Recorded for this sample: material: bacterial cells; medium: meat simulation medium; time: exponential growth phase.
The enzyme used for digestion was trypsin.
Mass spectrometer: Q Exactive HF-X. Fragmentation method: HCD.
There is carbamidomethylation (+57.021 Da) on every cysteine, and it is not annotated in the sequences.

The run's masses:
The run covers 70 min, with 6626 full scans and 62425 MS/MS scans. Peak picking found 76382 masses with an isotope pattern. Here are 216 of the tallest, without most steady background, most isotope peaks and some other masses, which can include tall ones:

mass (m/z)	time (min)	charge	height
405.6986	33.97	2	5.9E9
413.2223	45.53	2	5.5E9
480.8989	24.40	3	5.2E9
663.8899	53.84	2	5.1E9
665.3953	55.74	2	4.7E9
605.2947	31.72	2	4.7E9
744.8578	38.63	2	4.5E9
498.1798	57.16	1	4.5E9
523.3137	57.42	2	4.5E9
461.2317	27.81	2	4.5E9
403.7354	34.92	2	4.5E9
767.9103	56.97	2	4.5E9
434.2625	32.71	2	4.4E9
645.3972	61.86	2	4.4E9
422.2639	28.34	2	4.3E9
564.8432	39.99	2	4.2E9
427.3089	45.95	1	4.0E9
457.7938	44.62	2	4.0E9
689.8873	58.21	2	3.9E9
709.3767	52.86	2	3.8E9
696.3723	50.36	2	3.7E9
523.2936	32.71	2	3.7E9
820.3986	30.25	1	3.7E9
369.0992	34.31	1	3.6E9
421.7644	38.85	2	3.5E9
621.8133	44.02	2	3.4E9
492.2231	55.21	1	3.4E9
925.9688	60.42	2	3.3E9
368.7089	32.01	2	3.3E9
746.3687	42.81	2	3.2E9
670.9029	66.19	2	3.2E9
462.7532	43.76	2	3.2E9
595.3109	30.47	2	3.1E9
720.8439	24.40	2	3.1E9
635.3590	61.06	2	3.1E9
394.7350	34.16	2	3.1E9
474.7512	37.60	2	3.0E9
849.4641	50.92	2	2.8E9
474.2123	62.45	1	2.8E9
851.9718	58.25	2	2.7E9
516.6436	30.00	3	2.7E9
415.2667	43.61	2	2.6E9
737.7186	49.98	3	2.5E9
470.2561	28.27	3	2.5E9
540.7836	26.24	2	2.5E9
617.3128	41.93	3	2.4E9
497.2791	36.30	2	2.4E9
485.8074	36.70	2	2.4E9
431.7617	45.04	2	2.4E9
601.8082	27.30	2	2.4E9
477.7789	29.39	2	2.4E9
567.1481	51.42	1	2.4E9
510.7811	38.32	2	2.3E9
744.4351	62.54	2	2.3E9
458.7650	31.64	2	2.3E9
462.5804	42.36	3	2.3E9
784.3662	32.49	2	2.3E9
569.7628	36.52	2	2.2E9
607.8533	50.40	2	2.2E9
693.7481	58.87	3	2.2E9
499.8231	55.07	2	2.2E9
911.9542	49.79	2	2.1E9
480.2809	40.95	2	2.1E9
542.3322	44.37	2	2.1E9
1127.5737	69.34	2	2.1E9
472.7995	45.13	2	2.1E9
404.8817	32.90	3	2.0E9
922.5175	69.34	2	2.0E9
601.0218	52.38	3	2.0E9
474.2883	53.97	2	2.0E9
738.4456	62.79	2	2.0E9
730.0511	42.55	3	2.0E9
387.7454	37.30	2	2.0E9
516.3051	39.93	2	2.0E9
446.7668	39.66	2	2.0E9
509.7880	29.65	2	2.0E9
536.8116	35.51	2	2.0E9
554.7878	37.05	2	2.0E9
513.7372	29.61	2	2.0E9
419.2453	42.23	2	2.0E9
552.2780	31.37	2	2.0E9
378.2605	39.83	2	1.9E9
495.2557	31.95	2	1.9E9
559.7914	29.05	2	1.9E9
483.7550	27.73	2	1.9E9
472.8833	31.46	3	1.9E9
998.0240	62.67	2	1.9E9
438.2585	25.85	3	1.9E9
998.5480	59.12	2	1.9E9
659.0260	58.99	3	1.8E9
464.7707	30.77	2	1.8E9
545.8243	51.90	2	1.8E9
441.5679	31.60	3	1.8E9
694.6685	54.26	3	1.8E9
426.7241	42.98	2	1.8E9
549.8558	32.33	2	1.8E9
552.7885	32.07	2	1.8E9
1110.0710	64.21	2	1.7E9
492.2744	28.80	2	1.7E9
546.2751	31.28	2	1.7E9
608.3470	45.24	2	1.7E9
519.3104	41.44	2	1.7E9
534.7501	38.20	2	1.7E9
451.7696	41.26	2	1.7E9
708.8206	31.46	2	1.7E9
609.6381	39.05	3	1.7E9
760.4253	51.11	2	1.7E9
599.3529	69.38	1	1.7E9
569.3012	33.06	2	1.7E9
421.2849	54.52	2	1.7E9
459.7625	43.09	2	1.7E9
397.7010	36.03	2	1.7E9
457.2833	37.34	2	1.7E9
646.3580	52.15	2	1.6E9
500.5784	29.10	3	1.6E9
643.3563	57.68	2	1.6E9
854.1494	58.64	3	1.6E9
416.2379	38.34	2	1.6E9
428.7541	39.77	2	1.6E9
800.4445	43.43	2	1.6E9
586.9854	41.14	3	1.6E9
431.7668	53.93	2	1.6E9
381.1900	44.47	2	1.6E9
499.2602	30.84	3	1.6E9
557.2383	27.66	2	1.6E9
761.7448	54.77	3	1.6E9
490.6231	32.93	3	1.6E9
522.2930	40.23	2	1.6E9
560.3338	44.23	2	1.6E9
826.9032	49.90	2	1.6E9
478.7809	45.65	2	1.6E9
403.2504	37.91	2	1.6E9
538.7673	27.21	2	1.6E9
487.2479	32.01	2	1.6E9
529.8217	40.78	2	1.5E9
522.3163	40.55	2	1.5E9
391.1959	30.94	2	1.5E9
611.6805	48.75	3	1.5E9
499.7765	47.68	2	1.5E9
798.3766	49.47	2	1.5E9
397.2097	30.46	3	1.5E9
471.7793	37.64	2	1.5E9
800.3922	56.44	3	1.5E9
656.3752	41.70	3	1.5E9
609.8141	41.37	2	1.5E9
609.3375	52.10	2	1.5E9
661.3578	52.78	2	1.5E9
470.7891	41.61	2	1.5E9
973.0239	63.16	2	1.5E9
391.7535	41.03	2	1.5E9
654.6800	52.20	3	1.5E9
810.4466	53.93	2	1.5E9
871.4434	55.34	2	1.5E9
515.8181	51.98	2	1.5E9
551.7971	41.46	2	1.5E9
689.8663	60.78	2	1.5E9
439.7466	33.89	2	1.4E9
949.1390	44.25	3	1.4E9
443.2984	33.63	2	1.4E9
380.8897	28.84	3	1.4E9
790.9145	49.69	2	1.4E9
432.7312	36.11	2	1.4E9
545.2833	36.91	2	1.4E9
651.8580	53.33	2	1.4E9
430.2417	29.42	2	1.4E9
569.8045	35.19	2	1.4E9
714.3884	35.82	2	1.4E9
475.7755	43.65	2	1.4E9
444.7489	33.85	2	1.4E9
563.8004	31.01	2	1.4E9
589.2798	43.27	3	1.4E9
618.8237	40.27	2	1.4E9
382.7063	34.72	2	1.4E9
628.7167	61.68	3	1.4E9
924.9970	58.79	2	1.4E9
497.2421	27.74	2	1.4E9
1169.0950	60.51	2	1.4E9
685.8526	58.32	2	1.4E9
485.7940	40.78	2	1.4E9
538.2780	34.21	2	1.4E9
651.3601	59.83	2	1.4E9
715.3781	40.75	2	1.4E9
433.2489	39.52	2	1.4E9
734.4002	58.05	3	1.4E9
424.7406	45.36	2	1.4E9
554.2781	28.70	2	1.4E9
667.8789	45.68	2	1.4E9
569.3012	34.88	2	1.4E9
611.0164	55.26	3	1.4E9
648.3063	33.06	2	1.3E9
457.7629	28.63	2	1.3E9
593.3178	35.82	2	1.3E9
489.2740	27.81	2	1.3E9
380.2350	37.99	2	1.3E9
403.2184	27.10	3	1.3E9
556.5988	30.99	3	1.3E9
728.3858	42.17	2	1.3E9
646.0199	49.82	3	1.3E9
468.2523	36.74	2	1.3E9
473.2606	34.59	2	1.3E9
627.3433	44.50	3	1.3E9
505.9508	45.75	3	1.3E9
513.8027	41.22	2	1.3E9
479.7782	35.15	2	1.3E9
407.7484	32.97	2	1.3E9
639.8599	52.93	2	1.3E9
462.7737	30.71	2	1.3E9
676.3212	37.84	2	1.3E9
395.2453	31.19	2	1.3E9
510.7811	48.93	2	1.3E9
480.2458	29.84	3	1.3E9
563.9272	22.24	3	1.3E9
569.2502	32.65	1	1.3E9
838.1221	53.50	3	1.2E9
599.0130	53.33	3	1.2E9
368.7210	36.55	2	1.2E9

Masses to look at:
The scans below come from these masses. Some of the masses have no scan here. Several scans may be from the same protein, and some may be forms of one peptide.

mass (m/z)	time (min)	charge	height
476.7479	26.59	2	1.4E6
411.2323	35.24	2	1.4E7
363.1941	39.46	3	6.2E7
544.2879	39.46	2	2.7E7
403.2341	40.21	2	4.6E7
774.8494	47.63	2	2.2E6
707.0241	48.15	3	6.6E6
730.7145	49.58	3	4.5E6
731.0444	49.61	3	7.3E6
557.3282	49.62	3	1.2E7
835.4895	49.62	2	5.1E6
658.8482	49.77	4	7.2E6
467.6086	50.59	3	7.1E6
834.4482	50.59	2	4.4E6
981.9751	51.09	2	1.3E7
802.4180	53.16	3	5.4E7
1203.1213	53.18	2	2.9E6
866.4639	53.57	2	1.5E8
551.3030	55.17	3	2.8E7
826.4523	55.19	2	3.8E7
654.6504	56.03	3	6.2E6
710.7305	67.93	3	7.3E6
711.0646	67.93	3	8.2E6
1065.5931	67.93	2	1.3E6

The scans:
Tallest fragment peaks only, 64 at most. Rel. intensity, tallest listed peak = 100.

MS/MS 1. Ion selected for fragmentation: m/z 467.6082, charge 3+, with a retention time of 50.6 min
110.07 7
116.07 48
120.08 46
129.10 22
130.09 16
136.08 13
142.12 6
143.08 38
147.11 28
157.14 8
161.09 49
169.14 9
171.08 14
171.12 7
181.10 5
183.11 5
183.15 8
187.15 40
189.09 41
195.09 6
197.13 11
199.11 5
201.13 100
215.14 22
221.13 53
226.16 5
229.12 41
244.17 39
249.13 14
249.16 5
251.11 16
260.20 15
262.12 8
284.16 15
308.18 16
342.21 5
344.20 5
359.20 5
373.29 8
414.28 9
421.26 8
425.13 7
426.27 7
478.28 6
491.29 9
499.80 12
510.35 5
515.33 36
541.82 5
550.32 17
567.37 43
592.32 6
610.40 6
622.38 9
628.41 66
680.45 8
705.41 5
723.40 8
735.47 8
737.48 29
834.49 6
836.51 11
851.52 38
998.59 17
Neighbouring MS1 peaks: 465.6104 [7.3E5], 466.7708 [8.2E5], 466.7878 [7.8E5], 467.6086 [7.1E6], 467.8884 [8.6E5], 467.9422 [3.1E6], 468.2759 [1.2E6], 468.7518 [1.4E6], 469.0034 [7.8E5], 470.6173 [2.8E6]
Leading candidate: STLTFNGIGHIIK [0.99]
Source protein: Fe-S cluster assembly protein SufD (sufD, A0AAW9JWN3)
Assigned peaks: 110.07 = Imm-H, 120.08 = Imm-F, 129.10 = y(1)-H2O, 130.09 = y(1)-NH3, 147.11 = y(1), 161.09 = a(2), 171.08 = b(2)-H2O, 187.15 = y(3)++, 189.09 = b(2), 260.20 = y(2), 284.16 = b(3)-H2O, 308.18 = internal IGH, 373.29 = y(3), 421.26 = internal IGHI, 426.27 = y(8)++, 491.29 = y(9)-NH3++, 499.80 = y(9)++, 510.35 = y(4), 550.32 = y(10)++, 567.37 = y(5), 680.45 = y(6), 737.48 = y(7), 834.49 = y(8)-NH3, 851.52 = y(8), 998.59 = y(9)

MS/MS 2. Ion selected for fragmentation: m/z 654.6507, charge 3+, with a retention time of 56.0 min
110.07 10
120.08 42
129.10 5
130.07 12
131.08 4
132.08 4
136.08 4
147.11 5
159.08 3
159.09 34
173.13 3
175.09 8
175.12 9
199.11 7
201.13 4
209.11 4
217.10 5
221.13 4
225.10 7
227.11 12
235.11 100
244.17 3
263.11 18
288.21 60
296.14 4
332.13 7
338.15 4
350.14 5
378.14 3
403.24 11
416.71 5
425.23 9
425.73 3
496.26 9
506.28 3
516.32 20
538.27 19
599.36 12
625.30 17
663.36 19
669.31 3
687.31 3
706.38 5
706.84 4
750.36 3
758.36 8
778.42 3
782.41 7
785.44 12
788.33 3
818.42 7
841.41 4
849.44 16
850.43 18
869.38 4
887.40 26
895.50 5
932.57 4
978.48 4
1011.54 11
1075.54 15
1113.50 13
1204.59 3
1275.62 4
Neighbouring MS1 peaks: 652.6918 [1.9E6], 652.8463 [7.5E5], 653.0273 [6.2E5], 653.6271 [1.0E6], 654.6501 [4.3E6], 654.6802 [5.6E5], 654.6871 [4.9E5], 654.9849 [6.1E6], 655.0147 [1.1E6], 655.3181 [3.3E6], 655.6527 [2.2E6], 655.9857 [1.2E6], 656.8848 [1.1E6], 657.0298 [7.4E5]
Leading candidate: DFSLSHAEPEWM[+15.9949]LDLR [0.99]
Source protein: Fe-S cluster assembly protein SufD (sufD, A0AAW9JWN3)
Assigned peaks: 110.07 = Imm-H, 120.08 = Imm-F, 159.09 = Imm-W, 173.13 = internal SL-CO, 175.12 = y(1), 199.11 = internal EP-CO, 201.13 = internal SL, 209.11 = internal HA, 225.10 = internal SH, 227.11 = internal EP, 235.11 = a(2), 263.11 = b(2), 288.21 = y(2), 296.14 = internal SHA, 332.13 = b(3)-H2O, 338.15 = internal HAE, 350.14 = b(3), 403.24 = y(3), 416.71 = y(6)-NH3++, 516.32 = y(4), 538.27 = y(8)++, 599.36 = y(5)-CH4SO, 663.36 = y(5), 669.31 = b(6)-H2O, 687.31 = b(6), 706.84 = y(11)++, 750.36 = y(12)++, 758.36 = b(7), 785.44 = y(6)-CH4SO, 788.33 = internal PEWM[+15.9949]LD, 818.42 = y(14)-CH4SO++, 841.41 = y(14)-H2O++, 849.44 = y(6), 850.43 = y(14)++, 869.38 = b(8)-H2O, 887.40 = b(8), 978.48 = y(7), 1011.54 = y(8)-CH4SO, 1075.54 = y(8), 1113.50 = b(10), 1204.59 = y(9), 1275.62 = y(10)

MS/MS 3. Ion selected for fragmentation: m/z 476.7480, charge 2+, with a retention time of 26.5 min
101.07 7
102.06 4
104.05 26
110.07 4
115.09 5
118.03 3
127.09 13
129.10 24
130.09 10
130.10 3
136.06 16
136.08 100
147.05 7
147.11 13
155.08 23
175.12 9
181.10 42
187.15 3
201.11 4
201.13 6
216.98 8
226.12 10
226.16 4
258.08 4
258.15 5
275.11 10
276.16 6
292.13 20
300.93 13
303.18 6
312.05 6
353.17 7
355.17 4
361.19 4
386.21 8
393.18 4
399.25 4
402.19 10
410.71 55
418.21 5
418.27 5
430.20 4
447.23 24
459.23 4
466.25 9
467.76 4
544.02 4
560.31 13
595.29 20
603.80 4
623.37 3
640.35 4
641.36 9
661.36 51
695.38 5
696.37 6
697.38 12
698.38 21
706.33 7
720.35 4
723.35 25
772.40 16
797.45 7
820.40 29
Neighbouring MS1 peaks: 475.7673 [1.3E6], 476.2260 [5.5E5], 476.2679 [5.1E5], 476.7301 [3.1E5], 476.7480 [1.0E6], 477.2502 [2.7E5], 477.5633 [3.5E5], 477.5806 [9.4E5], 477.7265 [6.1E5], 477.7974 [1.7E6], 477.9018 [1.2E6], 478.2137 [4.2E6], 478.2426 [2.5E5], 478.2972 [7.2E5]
Leading candidate: YQTIGNEK [0.99]
Source protein: Fe-S cluster assembly protein SufD (sufD, A0AAW9JWN3)
Assigned peaks: 101.07 = Imm-Q, 102.06 = Imm-E, 129.10 = y(1)-H2O, 130.09 = y(1)-NH3, 136.08 = Imm-Y, 147.11 = y(1), 258.15 = y(2)-H2O, 275.11 = b(2)-NH3, 276.16 = y(2), 292.13 = b(2), 386.21 = y(7)-H2O++, 393.18 = b(3), 430.20 = y(4)-NH3, 447.23 = y(4), 560.31 = y(5), 661.36 = y(6), 772.40 = y(7)-NH3

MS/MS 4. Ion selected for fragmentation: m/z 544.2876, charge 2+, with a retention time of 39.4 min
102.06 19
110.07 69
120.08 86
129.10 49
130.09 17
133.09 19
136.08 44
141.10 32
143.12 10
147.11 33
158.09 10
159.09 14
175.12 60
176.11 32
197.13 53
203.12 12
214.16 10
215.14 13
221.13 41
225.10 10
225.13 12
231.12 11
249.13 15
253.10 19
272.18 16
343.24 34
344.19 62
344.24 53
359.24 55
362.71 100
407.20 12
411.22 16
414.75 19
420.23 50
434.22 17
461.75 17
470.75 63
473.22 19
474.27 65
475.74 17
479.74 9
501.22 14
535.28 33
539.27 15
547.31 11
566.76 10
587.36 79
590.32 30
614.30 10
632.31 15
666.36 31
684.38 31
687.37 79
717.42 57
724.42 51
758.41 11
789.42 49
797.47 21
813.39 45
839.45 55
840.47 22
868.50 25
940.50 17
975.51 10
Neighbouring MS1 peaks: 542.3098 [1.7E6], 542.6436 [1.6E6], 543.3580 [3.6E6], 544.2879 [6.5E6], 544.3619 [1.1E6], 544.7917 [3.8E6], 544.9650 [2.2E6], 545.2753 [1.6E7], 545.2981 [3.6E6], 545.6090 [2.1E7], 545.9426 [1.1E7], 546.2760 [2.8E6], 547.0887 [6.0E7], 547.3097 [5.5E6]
Leading candidate: FTDHLDALR [0.99]
Source protein: Fe-S cluster assembly protein SufD (sufD, A0AAW9JWN3)
Assigned peaks: 110.07 = Imm-H, 120.08 = Imm-F, 158.09 = y(1)-NH3, 175.12 = y(1), 221.13 = a(2), 225.10 = internal DH-CO, 231.12 = b(2)-H2O, 249.13 = b(2), 253.10 = internal DH, 359.24 = y(3), 362.71 = y(6)++, 411.22 = y(7)-H2O++, 420.23 = y(7)++, 461.75 = y(8)-H2O++, 470.75 = y(8)++, 473.22 = a(4), 474.27 = y(4), 501.22 = b(4), 535.28 = precursor-H2O++, 587.36 = y(5), 614.30 = b(5), 724.42 = y(6), 839.45 = y(7), 940.50 = y(8)

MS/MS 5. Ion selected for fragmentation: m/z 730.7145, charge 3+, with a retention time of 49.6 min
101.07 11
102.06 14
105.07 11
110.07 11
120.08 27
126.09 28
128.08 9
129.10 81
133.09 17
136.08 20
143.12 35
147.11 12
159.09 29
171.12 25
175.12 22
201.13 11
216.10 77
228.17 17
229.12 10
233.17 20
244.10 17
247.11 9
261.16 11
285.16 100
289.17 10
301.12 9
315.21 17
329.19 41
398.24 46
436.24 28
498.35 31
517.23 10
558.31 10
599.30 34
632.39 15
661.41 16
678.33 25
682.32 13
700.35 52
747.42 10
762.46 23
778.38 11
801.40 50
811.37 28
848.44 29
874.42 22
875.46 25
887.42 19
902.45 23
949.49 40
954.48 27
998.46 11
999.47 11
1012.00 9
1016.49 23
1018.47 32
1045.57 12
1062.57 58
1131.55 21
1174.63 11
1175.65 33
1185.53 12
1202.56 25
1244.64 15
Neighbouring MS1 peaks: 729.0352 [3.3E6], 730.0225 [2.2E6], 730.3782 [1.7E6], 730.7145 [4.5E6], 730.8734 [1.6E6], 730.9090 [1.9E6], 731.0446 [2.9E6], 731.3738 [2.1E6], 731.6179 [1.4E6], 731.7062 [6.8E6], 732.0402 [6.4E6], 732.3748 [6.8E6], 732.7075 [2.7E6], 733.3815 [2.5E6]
Leading candidate: VKFSAVDQLGENTTTYFNR [0.90]
Source protein: Fe-S cluster assembly protein SufD (sufD, A0AAW9JWN3)
Assigned peaks: 101.07 = Imm-Q, 102.06 = Imm-E, 120.08 = Imm-F, 136.08 = Imm-Y, 175.12 = y(1), 228.17 = b(2), 289.17 = y(2), 301.12 = internal GEN, 436.24 = y(3), 599.30 = y(4), 632.39 = b(6), 700.35 = y(5), 747.42 = b(7), 801.40 = y(6), 902.45 = y(7), 999.47 = y(8)-NH3, 1016.49 = y(8), 1174.63 = b(11), 1185.53 = y(10)-NH3, 1202.56 = y(10)

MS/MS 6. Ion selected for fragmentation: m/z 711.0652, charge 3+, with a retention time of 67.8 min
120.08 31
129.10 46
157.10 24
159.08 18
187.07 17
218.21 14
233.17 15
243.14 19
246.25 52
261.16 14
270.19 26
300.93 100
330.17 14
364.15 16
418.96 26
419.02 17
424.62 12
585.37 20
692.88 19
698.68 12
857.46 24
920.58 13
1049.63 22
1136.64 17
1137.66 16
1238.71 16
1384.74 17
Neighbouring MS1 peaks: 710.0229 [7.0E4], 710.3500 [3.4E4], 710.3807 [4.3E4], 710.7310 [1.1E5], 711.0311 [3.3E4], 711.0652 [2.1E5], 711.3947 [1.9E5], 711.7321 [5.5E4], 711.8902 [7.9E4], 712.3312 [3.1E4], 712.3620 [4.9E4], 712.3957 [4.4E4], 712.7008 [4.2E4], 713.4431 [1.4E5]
Leading candidate: GVIFTDIFTALTEHPELVK selected as M+1 [0.90]
Source protein: Fe-S cluster assembly protein SufD (sufD, A0AAW9JWN3)
Assigned peaks: 120.08 = Imm-F, 129.10 = a(2), 157.10 = b(2), 270.19 = b(3), 364.15 = internal FTD, 585.37 = y(5), 692.88 = y(12)++, 857.46 = y(15)++, 1136.64 = y(10)

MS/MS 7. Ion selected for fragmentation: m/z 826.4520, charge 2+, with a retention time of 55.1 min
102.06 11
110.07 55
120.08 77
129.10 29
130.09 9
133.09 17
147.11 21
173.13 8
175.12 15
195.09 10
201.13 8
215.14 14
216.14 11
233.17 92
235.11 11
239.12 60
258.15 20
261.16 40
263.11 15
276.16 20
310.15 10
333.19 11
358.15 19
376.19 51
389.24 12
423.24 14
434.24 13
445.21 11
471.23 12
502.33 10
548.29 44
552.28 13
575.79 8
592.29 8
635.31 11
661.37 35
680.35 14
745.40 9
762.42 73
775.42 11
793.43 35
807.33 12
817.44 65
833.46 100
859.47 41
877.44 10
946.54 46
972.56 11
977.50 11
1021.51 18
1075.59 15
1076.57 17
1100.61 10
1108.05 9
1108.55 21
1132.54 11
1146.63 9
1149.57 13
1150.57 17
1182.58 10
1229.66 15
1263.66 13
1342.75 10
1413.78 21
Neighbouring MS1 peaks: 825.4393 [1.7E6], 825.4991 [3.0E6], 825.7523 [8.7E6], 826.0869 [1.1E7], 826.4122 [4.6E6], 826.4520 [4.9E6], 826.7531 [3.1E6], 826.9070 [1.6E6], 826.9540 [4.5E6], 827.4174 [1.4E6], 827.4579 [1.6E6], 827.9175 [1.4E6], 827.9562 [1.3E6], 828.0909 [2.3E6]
Leading candidate: HTALEQLPMELIEK [0.99]
Source protein: Fe-S cluster assembly protein SufD (sufD, A0AAW9JWN3)
Assigned peaks: 102.06 = Imm-E, 110.07 = Imm-H, 129.10 = y(1)-H2O, 130.09 = y(1)-NH3, 147.11 = y(1), 239.12 = b(2), 258.15 = y(2)-H2O, 276.16 = y(2), 310.15 = b(3), 358.15 = internal PME, 389.24 = y(3), 423.24 = b(4), 471.23 = internal LPME, 502.33 = y(4), 552.28 = b(5), 575.79 = b(10)++, 680.35 = b(6), 745.40 = y(6)-NH3, 762.42 = y(6), 775.42 = b(7)-H2O, 793.43 = b(7), 817.44 = precursor-H2O++, 859.47 = y(7), 972.56 = y(8), 1100.61 = y(9), 1150.57 = b(10), 1229.66 = y(10), 1263.66 = b(11), 1342.75 = y(11), 1413.78 = y(12)
Further peaks fit a co-eluting peptide: IFDFSLSKEDM[+15.9949]AEIATLNTGTR, 3+, precursor 825.75. Ions: 175.12 = y(1), 261.16 = b(2), 333.19 = y(3), 376.19 = b(3), 434.24 = y(4), 548.29 = y(5), 661.37 = y(6), 833.46 = y(8), 946.54 = y(9), 1075.59 = y(10), 1146.63 = y(11), 1182.58 = b(10)

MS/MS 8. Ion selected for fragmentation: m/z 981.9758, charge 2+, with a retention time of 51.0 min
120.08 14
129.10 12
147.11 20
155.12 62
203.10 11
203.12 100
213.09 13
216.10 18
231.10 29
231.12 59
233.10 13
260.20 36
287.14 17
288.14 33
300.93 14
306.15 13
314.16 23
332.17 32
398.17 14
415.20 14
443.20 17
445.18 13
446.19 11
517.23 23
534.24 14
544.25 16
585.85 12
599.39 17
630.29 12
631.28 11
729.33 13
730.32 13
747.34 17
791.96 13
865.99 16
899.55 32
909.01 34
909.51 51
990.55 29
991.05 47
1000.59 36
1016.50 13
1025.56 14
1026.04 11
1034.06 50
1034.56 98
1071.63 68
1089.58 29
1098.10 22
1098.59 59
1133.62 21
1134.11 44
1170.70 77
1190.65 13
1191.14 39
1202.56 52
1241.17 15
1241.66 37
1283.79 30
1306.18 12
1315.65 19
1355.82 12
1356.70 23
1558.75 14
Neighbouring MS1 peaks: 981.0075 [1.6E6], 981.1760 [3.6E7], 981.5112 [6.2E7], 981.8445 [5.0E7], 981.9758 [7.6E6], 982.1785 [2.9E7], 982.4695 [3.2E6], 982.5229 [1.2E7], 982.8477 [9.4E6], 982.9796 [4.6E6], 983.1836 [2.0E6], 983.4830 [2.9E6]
Leading candidate: FSAVDQLGENTTTYFNR [0.60]
Source protein: Fe-S cluster assembly protein SufD (sufD, A0AAW9JWN3), if the peptide is right
Assigned peaks: 120.08 = Imm-F, 288.14 = b(3)-H2O, 306.15 = b(3), 630.29 = b(6)-H2O, 631.28 = b(6)-NH3, 1202.56 = y(10), 1315.65 = y(11)

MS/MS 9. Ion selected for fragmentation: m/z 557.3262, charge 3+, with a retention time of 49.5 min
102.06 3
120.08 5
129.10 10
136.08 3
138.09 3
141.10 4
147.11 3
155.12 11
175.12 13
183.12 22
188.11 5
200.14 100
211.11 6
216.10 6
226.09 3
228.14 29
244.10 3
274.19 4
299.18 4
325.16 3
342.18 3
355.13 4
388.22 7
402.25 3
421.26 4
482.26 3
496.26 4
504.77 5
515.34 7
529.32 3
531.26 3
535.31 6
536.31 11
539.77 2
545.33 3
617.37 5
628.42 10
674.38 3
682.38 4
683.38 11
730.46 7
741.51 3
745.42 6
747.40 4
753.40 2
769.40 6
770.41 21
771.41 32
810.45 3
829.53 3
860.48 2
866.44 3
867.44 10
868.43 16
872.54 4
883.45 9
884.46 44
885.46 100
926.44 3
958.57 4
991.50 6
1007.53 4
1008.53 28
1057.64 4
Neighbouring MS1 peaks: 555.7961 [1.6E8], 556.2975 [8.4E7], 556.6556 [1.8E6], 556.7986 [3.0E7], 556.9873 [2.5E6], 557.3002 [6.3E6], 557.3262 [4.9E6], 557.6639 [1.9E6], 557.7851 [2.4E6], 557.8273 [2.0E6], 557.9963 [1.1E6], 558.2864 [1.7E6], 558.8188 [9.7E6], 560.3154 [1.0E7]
Leading candidate: NTANIVVEVITKPGSK [0.90]
Source protein: Fe-S cluster assembly protein SufD (sufD, A0AAW9JWN3)
Assigned peaks: 102.06 = Imm-E, 129.10 = y(1)-H2O, 147.11 = y(1), 188.11 = a(2), 216.10 = b(2), 388.22 = y(4), 496.26 = b(5)-H2O, 529.32 = y(10)++, 617.37 = y(6), 730.46 = y(7), 829.53 = y(8), 958.57 = y(9), 1057.64 = y(10)
Further peaks fit a co-eluting peptide: NLNSFNFVR, 2+, precursor 555.80. Ions: 175.12 = y(1), 228.14 = b(2), 274.19 = y(2), 342.18 = b(3), 421.26 = y(3), 535.31 = y(4), 682.38 = y(5), 769.40 = y(6), 883.45 = y(7)

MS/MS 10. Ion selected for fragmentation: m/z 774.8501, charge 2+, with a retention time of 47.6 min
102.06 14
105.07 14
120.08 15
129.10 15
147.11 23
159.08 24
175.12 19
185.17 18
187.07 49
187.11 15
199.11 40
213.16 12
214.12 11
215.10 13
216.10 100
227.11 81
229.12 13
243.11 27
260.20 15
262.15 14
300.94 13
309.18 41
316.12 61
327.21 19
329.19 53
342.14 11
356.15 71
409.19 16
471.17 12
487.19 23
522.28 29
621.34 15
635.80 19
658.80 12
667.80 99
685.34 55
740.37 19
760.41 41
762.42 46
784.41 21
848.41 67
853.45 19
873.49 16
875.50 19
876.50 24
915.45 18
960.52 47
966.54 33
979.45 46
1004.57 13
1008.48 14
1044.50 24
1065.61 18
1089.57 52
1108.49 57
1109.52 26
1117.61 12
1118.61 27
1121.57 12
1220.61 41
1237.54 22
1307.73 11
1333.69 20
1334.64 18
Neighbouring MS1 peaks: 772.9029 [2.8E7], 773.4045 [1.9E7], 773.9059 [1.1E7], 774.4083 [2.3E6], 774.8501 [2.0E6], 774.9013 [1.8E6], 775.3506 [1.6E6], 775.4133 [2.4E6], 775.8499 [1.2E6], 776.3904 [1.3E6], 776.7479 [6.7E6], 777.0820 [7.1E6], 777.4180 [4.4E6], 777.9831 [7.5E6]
Leading candidate: VDPEEMYYLM[+15.9949]SR [0.99]
Source protein: Fe-S cluster assembly protein SufD (sufD, A0AAW9JWN3)
Assigned peaks: 102.06 = Imm-E, 175.12 = y(1), 187.11 = a(2), 215.10 = b(2), 262.15 = y(2), 356.15 = internal PEE, 409.19 = y(3), 471.17 = internal DPEE, 487.19 = internal PEEM, 522.28 = y(4), 635.80 = y(10)-CH4SO++, 658.80 = y(10)-H2O++, 667.80 = y(10)++, 685.34 = y(5), 784.41 = y(6)-CH4SO, 848.41 = y(6), 915.45 = y(7)-CH4SO, 979.45 = y(7), 1044.50 = y(8)-CH4SO, 1108.49 = y(8), 1237.54 = y(9)
Further peaks fit a co-eluting peptide: SQLMESITNEQLR, 2+, precursor 774.90. Ions: 216.10 = b(2), 329.19 = b(3), 760.41 = y(6), 873.49 = y(7), 960.52 = y(8), 1089.57 = y(9), 1220.61 = y(10), 1333.69 = y(11)

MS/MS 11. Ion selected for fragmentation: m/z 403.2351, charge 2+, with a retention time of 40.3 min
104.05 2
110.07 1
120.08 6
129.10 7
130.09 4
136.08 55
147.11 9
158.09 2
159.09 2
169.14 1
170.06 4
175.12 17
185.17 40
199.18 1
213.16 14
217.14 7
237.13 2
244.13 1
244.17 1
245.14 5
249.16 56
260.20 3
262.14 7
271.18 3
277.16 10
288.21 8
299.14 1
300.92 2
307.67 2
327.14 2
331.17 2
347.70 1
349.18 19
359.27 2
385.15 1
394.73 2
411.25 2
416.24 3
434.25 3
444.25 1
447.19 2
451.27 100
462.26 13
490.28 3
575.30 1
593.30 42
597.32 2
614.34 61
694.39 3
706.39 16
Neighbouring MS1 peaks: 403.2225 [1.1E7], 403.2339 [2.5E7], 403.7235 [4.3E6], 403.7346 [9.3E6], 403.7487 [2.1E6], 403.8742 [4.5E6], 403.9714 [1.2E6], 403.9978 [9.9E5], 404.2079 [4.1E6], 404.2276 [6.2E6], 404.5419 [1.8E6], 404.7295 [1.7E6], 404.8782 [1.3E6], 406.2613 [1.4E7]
Leading candidate: VLMLSDK [0.99]
Source protein: Fe-S cluster assembly protein SufD (sufD, A0AAW9JWN3)
Assigned peaks: 104.05 = Imm-M, 129.10 = y(1)-H2O, 130.09 = y(1)-NH3, 147.11 = y(1), 185.17 = a(2), 213.16 = b(2), 244.13 = y(2)-H2O, 262.14 = y(2), 331.17 = y(3)-H2O, 349.18 = y(3), 444.25 = y(4)-H2O, 447.19 = internal MLSD, 462.26 = y(4), 575.30 = y(5)-H2O, 593.30 = y(5), 706.39 = y(6)

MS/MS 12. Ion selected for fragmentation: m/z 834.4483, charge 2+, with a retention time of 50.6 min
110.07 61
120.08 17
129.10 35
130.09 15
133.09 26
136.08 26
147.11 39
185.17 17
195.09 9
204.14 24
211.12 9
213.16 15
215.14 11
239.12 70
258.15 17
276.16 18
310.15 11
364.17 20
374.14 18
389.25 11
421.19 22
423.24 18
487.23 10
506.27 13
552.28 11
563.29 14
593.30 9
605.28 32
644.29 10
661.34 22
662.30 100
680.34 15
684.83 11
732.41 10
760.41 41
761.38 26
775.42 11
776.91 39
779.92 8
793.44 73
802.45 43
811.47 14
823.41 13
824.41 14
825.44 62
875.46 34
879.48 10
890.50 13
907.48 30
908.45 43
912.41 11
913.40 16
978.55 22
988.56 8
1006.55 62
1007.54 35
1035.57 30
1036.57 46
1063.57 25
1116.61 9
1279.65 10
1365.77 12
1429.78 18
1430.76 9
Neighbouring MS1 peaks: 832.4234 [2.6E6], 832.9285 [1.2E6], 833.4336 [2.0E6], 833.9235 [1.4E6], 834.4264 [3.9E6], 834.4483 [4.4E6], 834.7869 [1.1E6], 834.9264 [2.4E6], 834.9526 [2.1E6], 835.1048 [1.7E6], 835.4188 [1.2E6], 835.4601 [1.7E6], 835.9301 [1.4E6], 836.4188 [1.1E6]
Relative to scan 7, this peptide measures about 15.99 Da heavier. The peaks in common include scan 7's b(2), b(4), b(5), b(6), b(7), y(1), y(2) and y(3). Moved by the same mass: that scan's b(11) to 1279.65, y(7) to 875.46, y(8) to 988.56, y(9) to 1116.61, y(12) to 1429.78.
Leading candidate: HTALEQLPM[+15.9949]ELIEK [0.99]
Source protein: Fe-S cluster assembly protein SufD (sufD, A0AAW9JWN3)
Assigned peaks: 110.07 = Imm-H, 129.10 = y(1)-H2O, 130.09 = y(1)-NH3, 147.11 = y(1), 211.12 = a(2), 239.12 = b(2), 258.15 = y(2)-H2O, 276.16 = y(2), 374.14 = internal PM[+15.9949]E, 389.25 = y(3), 423.24 = b(4), 487.23 = internal LPM[+15.9949]E, 552.28 = b(5), 680.34 = b(6), 760.41 = y(6)-H2O, 775.42 = b(7)-H2O, 793.44 = b(7), 802.45 = precursor-CH4SO++, 811.47 = y(7)-CH4SO, 825.44 = precursor-H2O++, 875.46 = y(7), 988.56 = y(8), 1116.61 = y(9), 1279.65 = b(11), 1429.78 = y(12)

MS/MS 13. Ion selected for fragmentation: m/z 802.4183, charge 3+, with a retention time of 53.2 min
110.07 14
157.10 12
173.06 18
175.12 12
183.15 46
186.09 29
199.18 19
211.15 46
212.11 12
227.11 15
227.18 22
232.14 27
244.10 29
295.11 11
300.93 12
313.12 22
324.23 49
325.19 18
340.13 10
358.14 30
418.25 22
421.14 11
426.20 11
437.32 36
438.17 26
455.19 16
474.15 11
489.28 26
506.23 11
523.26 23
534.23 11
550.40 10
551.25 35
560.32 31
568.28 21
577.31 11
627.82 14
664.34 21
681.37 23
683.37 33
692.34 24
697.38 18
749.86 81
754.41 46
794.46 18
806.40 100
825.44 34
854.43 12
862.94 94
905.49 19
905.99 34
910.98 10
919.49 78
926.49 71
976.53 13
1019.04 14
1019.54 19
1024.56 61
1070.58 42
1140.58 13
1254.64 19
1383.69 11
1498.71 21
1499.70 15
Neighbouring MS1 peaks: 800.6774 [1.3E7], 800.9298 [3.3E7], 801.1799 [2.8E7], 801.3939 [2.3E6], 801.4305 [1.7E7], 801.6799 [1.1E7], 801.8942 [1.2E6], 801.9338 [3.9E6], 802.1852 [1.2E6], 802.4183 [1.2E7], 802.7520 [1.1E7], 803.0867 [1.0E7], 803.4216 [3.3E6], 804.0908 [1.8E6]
Leading candidate: GDANPILLIDENDVTAGHAASVGR [0.95]
Source protein: Fe-S cluster assembly protein SufD (sufD, A0AAW9JWN3)
Assigned peaks: 110.07 = Imm-H, 157.10 = internal VG, 173.06 = b(2), 175.12 = y(1), 183.15 = internal PI-CO, 186.09 = internal AN, 199.18 = internal IL-CO, 211.15 = internal PI, 212.11 = internal NP, 227.18 = internal IL, 232.14 = y(2), 244.10 = b(3), 324.23 = internal PIL, 325.19 = internal NPI, 340.13 = b(4)-H2O, 358.14 = b(4), 418.25 = y(4), 437.32 = internal PILL, 438.17 = b(5)-NH3, 455.19 = b(5), 474.15 = internal DEND, 489.28 = y(5), 550.40 = internal PILLI, 551.25 = b(6)-NH3, 560.32 = y(6), 568.28 = b(6), 627.82 = y(13)++, 664.34 = b(7)-NH3, 681.37 = b(7), 692.34 = y(14)++, 697.38 = y(7), 749.86 = y(15)++, 754.41 = y(8), 806.40 = y(16)++, 825.44 = y(9), 854.43 = y(17)-NH3++, 862.94 = y(17)++, 910.98 = y(18)-NH3++, 919.49 = y(18)++, 926.49 = y(10), 1024.56 = y(20)++, 1140.58 = y(12), 1254.64 = y(13), 1498.71 = y(15)

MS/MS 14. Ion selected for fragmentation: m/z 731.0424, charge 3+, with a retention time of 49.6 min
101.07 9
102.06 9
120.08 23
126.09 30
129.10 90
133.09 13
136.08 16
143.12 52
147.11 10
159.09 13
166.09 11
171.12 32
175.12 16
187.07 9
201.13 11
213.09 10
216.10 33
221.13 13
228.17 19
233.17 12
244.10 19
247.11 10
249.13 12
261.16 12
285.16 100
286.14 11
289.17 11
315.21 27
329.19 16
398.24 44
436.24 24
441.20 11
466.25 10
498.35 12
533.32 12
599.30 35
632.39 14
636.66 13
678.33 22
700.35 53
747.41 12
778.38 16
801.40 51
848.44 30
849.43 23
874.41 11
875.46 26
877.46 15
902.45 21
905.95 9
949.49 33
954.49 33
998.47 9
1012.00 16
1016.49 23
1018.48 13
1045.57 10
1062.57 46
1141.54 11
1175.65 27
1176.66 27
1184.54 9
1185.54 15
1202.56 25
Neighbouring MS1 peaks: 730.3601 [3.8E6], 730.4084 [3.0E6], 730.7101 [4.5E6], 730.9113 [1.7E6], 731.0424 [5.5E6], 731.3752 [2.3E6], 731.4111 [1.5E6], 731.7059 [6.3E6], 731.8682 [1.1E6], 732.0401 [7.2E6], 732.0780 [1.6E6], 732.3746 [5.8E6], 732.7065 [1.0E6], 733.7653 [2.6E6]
Leading candidate: VKFSAVDQLGENTTTYFNR selected as M+1 [0.99]
Source protein: Fe-S cluster assembly protein SufD (sufD, A0AAW9JWN3)
Assigned peaks: 101.07 = Imm-Q, 102.06 = Imm-E, 120.08 = Imm-F, 136.08 = Imm-Y, 175.12 = y(1), 228.17 = b(2), 286.14 = internal AVD, 289.17 = y(2), 436.24 = y(3), 533.32 = b(5), 599.30 = y(4), 632.39 = b(6), 700.35 = y(5), 747.41 = b(7), 801.40 = y(6), 902.45 = y(7), 1016.49 = y(8), 1045.57 = b(10), 1184.54 = y(10)-H2O, 1185.54 = y(10)-NH3, 1202.56 = y(10)

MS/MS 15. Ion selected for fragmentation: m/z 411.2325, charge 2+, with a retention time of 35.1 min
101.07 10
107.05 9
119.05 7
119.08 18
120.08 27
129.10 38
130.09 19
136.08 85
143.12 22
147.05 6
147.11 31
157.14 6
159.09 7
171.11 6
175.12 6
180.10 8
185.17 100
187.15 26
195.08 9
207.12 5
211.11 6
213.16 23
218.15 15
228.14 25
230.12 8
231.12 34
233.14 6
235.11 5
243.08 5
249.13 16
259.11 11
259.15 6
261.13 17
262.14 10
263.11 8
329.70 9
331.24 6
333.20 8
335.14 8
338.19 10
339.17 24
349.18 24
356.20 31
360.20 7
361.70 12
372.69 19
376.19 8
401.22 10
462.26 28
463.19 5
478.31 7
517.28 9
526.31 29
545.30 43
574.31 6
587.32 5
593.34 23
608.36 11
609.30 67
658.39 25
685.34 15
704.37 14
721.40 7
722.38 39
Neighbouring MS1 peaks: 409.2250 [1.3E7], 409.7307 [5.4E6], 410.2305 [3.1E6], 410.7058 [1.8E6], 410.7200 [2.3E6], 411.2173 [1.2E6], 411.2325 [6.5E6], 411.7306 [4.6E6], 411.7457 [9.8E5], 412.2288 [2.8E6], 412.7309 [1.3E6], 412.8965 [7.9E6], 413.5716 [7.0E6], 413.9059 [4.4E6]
Compared with scan 11, the neutral mass is about 15.99 Da heavier. Shared peaks include scan 11's b(2), y(1), y(2), y(3) and y(4). Moved by the same mass: scan 11's y(5) to 609.30, y(6) to 722.38.
Leading candidate: VLM[+15.9949]LSDK [0.99]
Source protein: Fe-S cluster assembly protein SufD (sufD, A0AAW9JWN3)
Assigned peaks: 129.10 = y(1)-H2O, 130.09 = y(1)-NH3, 147.11 = y(1), 185.17 = a(2), 213.16 = b(2), 262.14 = y(2), 329.70 = y(6)-CH4SO++, 349.18 = y(3), 360.20 = b(3), 361.70 = y(6)++, 462.26 = y(4), 463.19 = internal M[+15.9949]LSD, 545.30 = y(5)-CH4SO, 609.30 = y(5), 658.39 = y(6)-CH4SO, 704.37 = y(6)-H2O, 722.38 = y(6)

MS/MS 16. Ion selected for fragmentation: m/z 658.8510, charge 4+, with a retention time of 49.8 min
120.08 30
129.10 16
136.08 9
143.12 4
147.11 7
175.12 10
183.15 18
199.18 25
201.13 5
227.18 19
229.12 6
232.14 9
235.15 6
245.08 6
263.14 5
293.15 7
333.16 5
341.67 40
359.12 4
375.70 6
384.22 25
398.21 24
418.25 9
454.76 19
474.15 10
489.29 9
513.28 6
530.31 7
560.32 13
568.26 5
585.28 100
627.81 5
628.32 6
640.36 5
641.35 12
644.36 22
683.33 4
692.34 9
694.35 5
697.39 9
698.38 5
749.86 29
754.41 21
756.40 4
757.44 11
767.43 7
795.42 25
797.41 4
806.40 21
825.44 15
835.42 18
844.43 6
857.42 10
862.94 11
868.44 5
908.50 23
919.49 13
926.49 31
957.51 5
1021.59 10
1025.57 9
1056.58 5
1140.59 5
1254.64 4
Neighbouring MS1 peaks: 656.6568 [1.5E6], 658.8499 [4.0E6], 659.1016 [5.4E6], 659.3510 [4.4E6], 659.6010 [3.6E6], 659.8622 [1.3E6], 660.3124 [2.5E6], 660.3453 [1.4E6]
Compared with scan 13, the neutral mass is about 227.14 Da heavier. Shared peaks include scan 13's y(10), y(12), y(13), y(14)++, y(15)++, y(16)++, y(17)++ and y(18)++. Moved by the same mass: scan 13's b(4) to 585.28 (b(6) here), b(6) to 795.42 (b(8) here), b(7) to 908.50 (b(9) here).
Leading candidate: ARGDANPILLIDENDVTAGHAASVGR [0.95]
Source protein: Fe-S cluster assembly protein SufD (sufD, A0AAW9JWN3)
Assigned peaks: 175.12 = y(1), 199.18 = internal IL-CO, 201.13 = internal VT, 227.18 = internal IL, 229.12 = internal ID, 232.14 = y(2), 245.08 = internal DE, 293.15 = b(6)++, 333.16 = b(7)-NH3++, 341.67 = b(7)++, 359.12 = internal DEN, 398.21 = b(8)++, 418.25 = y(4), 454.76 = b(9)++, 474.15 = internal DEND, 489.29 = y(5), 513.28 = y(11)++, 560.32 = y(6), 568.26 = b(6)-NH3, 585.28 = b(6), 683.33 = y(14)-H2O++, 692.34 = y(14)++, 697.39 = y(7), 749.86 = y(15)++, 754.41 = y(8), 767.43 = a(8), 795.42 = b(8), 806.40 = y(16)++, 825.44 = y(9), 862.94 = y(17)++, 908.50 = b(9), 919.49 = y(18)++, 926.49 = y(10), 1021.59 = b(10), 1025.57 = y(11), 1140.59 = y(12), 1254.64 = y(13)

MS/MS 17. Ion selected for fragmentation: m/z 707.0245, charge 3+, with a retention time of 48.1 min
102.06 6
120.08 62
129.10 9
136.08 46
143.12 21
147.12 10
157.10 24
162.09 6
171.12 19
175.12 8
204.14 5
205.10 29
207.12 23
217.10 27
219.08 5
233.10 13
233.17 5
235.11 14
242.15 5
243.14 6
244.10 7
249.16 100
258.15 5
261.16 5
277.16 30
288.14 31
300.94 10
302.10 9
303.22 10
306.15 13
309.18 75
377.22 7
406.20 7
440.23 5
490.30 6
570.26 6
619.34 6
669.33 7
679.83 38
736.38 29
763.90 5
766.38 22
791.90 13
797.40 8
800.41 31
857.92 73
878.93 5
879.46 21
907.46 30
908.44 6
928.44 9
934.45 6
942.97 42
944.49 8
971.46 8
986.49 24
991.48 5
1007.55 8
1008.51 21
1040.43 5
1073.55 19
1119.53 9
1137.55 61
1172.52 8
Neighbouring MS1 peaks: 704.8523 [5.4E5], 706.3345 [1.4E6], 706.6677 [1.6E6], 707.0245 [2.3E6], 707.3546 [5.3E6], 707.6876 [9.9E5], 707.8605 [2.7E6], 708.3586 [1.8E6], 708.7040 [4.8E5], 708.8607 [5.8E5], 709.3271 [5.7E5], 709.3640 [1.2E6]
Leading candidate: FSAVDQLGENTTTYFNRR [0.90]
Source protein: Fe-S cluster assembly protein SufD (sufD, A0AAW9JWN3)
Assigned peaks: 102.06 = Imm-E, 120.08 = Imm-F, 136.08 = Imm-Y, 143.12 = internal AV-CO, 171.12 = internal AV, 175.12 = y(1), 207.12 = a(2), 217.10 = b(2)-H2O, 235.11 = b(2), 242.15 = internal QL, 244.10 = internal DQ, 258.15 = internal SAV, 288.14 = b(3)-H2O, 306.15 = b(3), 679.83 = y(11)++, 736.38 = y(12)++, 791.90 = y(13)-NH3++, 800.41 = y(13)++, 857.92 = y(14)++, 907.46 = y(15)++, 942.97 = y(16)++, 986.49 = y(17)++
Further peaks fit a co-eluting peptide: YIEELM[+15.9949]ETLEK, 2+, precursor 707.35. Ions: 147.12 = y(1), 277.16 = b(2), 406.20 = b(3), 619.34 = y(5), 879.46 = y(7), 1008.51 = y(8), 1137.55 = y(9)

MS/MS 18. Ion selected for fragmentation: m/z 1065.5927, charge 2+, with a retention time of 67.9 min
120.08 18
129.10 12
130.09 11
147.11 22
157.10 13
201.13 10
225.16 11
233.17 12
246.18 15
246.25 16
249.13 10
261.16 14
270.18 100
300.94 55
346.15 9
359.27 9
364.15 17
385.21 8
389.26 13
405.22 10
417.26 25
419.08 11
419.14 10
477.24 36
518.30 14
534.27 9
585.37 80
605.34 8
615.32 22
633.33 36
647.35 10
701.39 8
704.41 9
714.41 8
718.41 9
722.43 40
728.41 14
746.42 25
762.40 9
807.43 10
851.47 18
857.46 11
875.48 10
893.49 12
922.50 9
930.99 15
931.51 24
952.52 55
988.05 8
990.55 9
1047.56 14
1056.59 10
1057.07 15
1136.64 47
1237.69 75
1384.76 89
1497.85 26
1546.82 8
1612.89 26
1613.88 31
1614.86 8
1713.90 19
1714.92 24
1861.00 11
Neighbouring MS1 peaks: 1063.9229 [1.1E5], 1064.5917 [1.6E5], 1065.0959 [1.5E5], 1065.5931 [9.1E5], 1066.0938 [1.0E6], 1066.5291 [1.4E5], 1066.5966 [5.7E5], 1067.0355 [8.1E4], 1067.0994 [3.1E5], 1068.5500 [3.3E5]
Leading candidate: GVIFTDIFTALTEHPELVK [0.99]
Source protein: Fe-S cluster assembly protein SufD (sufD, A0AAW9JWN3)
Assigned peaks: 120.08 = Imm-F, 129.10 = a(2), 130.09 = y(1)-NH3, 147.11 = y(1), 157.10 = b(2), 233.17 = internal IF-CO, 246.18 = y(2), 249.13 = internal FT, 261.16 = internal IF, 270.18 = b(3), 359.27 = y(3), 364.15 = internal FTD, 389.26 = a(4), 417.26 = b(4), 477.24 = internal IFTD, 518.30 = b(5), 585.37 = y(5), 605.34 = a(6), 615.32 = b(6)-H2O, 633.33 = b(6), 704.41 = y(6)-H2O, 722.43 = y(6), 728.41 = b(7)-H2O, 746.42 = b(7), 851.47 = y(7), 857.46 = y(15)++, 875.48 = b(8)-H2O, 893.49 = b(8), 930.99 = y(16)++, 952.52 = y(8), 1047.56 = b(10)-H2O, 1056.59 = precursor-H2O++, 1057.07 = precursor-NH3++, 1136.64 = y(10), 1237.69 = y(11), 1384.76 = y(12), 1497.85 = y(13), 1612.89 = y(14), 1613.88 = y(14) M+1, 1713.90 = y(15), 1714.92 = y(15) M+1, 1861.00 = y(16)

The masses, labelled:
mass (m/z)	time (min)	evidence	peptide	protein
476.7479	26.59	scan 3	YQTIGNEK	sufD
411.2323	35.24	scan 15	VLM[+15.9949]LSDK	sufD
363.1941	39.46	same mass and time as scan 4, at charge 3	FTDHLDALR	sufD
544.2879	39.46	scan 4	FTDHLDALR	sufD
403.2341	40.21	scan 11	VLMLSDK	sufD
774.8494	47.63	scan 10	VDPEEMYYLM[+15.9949]SR	sufD
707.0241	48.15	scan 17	FSAVDQLGENTTTYFNRR	sufD
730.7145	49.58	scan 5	VKFSAVDQLGENTTTYFNR	sufD
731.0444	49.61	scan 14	VKFSAVDQLGENTTTYFNR selected as M+1	sufD
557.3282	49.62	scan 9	NTANIVVEVITKPGSK	sufD
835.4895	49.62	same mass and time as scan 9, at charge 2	NTANIVVEVITKPGSK	sufD
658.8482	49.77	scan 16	ARGDANPILLIDENDVTAGHAASVGR	sufD
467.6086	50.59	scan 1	STLTFNGIGHIIK	sufD
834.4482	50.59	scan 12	HTALEQLPM[+15.9949]ELIEK	sufD
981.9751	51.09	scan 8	FSAVDQLGENTTTYFNR (uncertain)	sufD, if the peptide is right
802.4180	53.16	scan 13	GDANPILLIDENDVTAGHAASVGR	sufD
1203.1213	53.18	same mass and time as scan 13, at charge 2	GDANPILLIDENDVTAGHAASVGR	sufD
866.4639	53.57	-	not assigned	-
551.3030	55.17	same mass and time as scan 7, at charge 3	HTALEQLPMELIEK	sufD
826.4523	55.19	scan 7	HTALEQLPMELIEK	sufD
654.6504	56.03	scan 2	DFSLSHAEPEWM[+15.9949]LDLR	sufD
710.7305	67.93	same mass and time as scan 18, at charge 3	GVIFTDIFTALTEHPELVK	sufD
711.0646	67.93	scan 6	GVIFTDIFTALTEHPELVK selected as M+1	sufD
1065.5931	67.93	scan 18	GVIFTDIFTALTEHPELVK	sufD

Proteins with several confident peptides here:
- Scans 1, 2, 3, 4, 5, 6, 7, 9, 10, 11, 12, 13, 14, 15, 16, 17 and 18: 13 peptides of Fe-S cluster assembly protein SufD (sufD, A0AAW9JWN3). These scans cover residues 6-30, 90-122, 197-240, 317-329 and 342-386 of its 428 residues. Scan 8 may belong here too.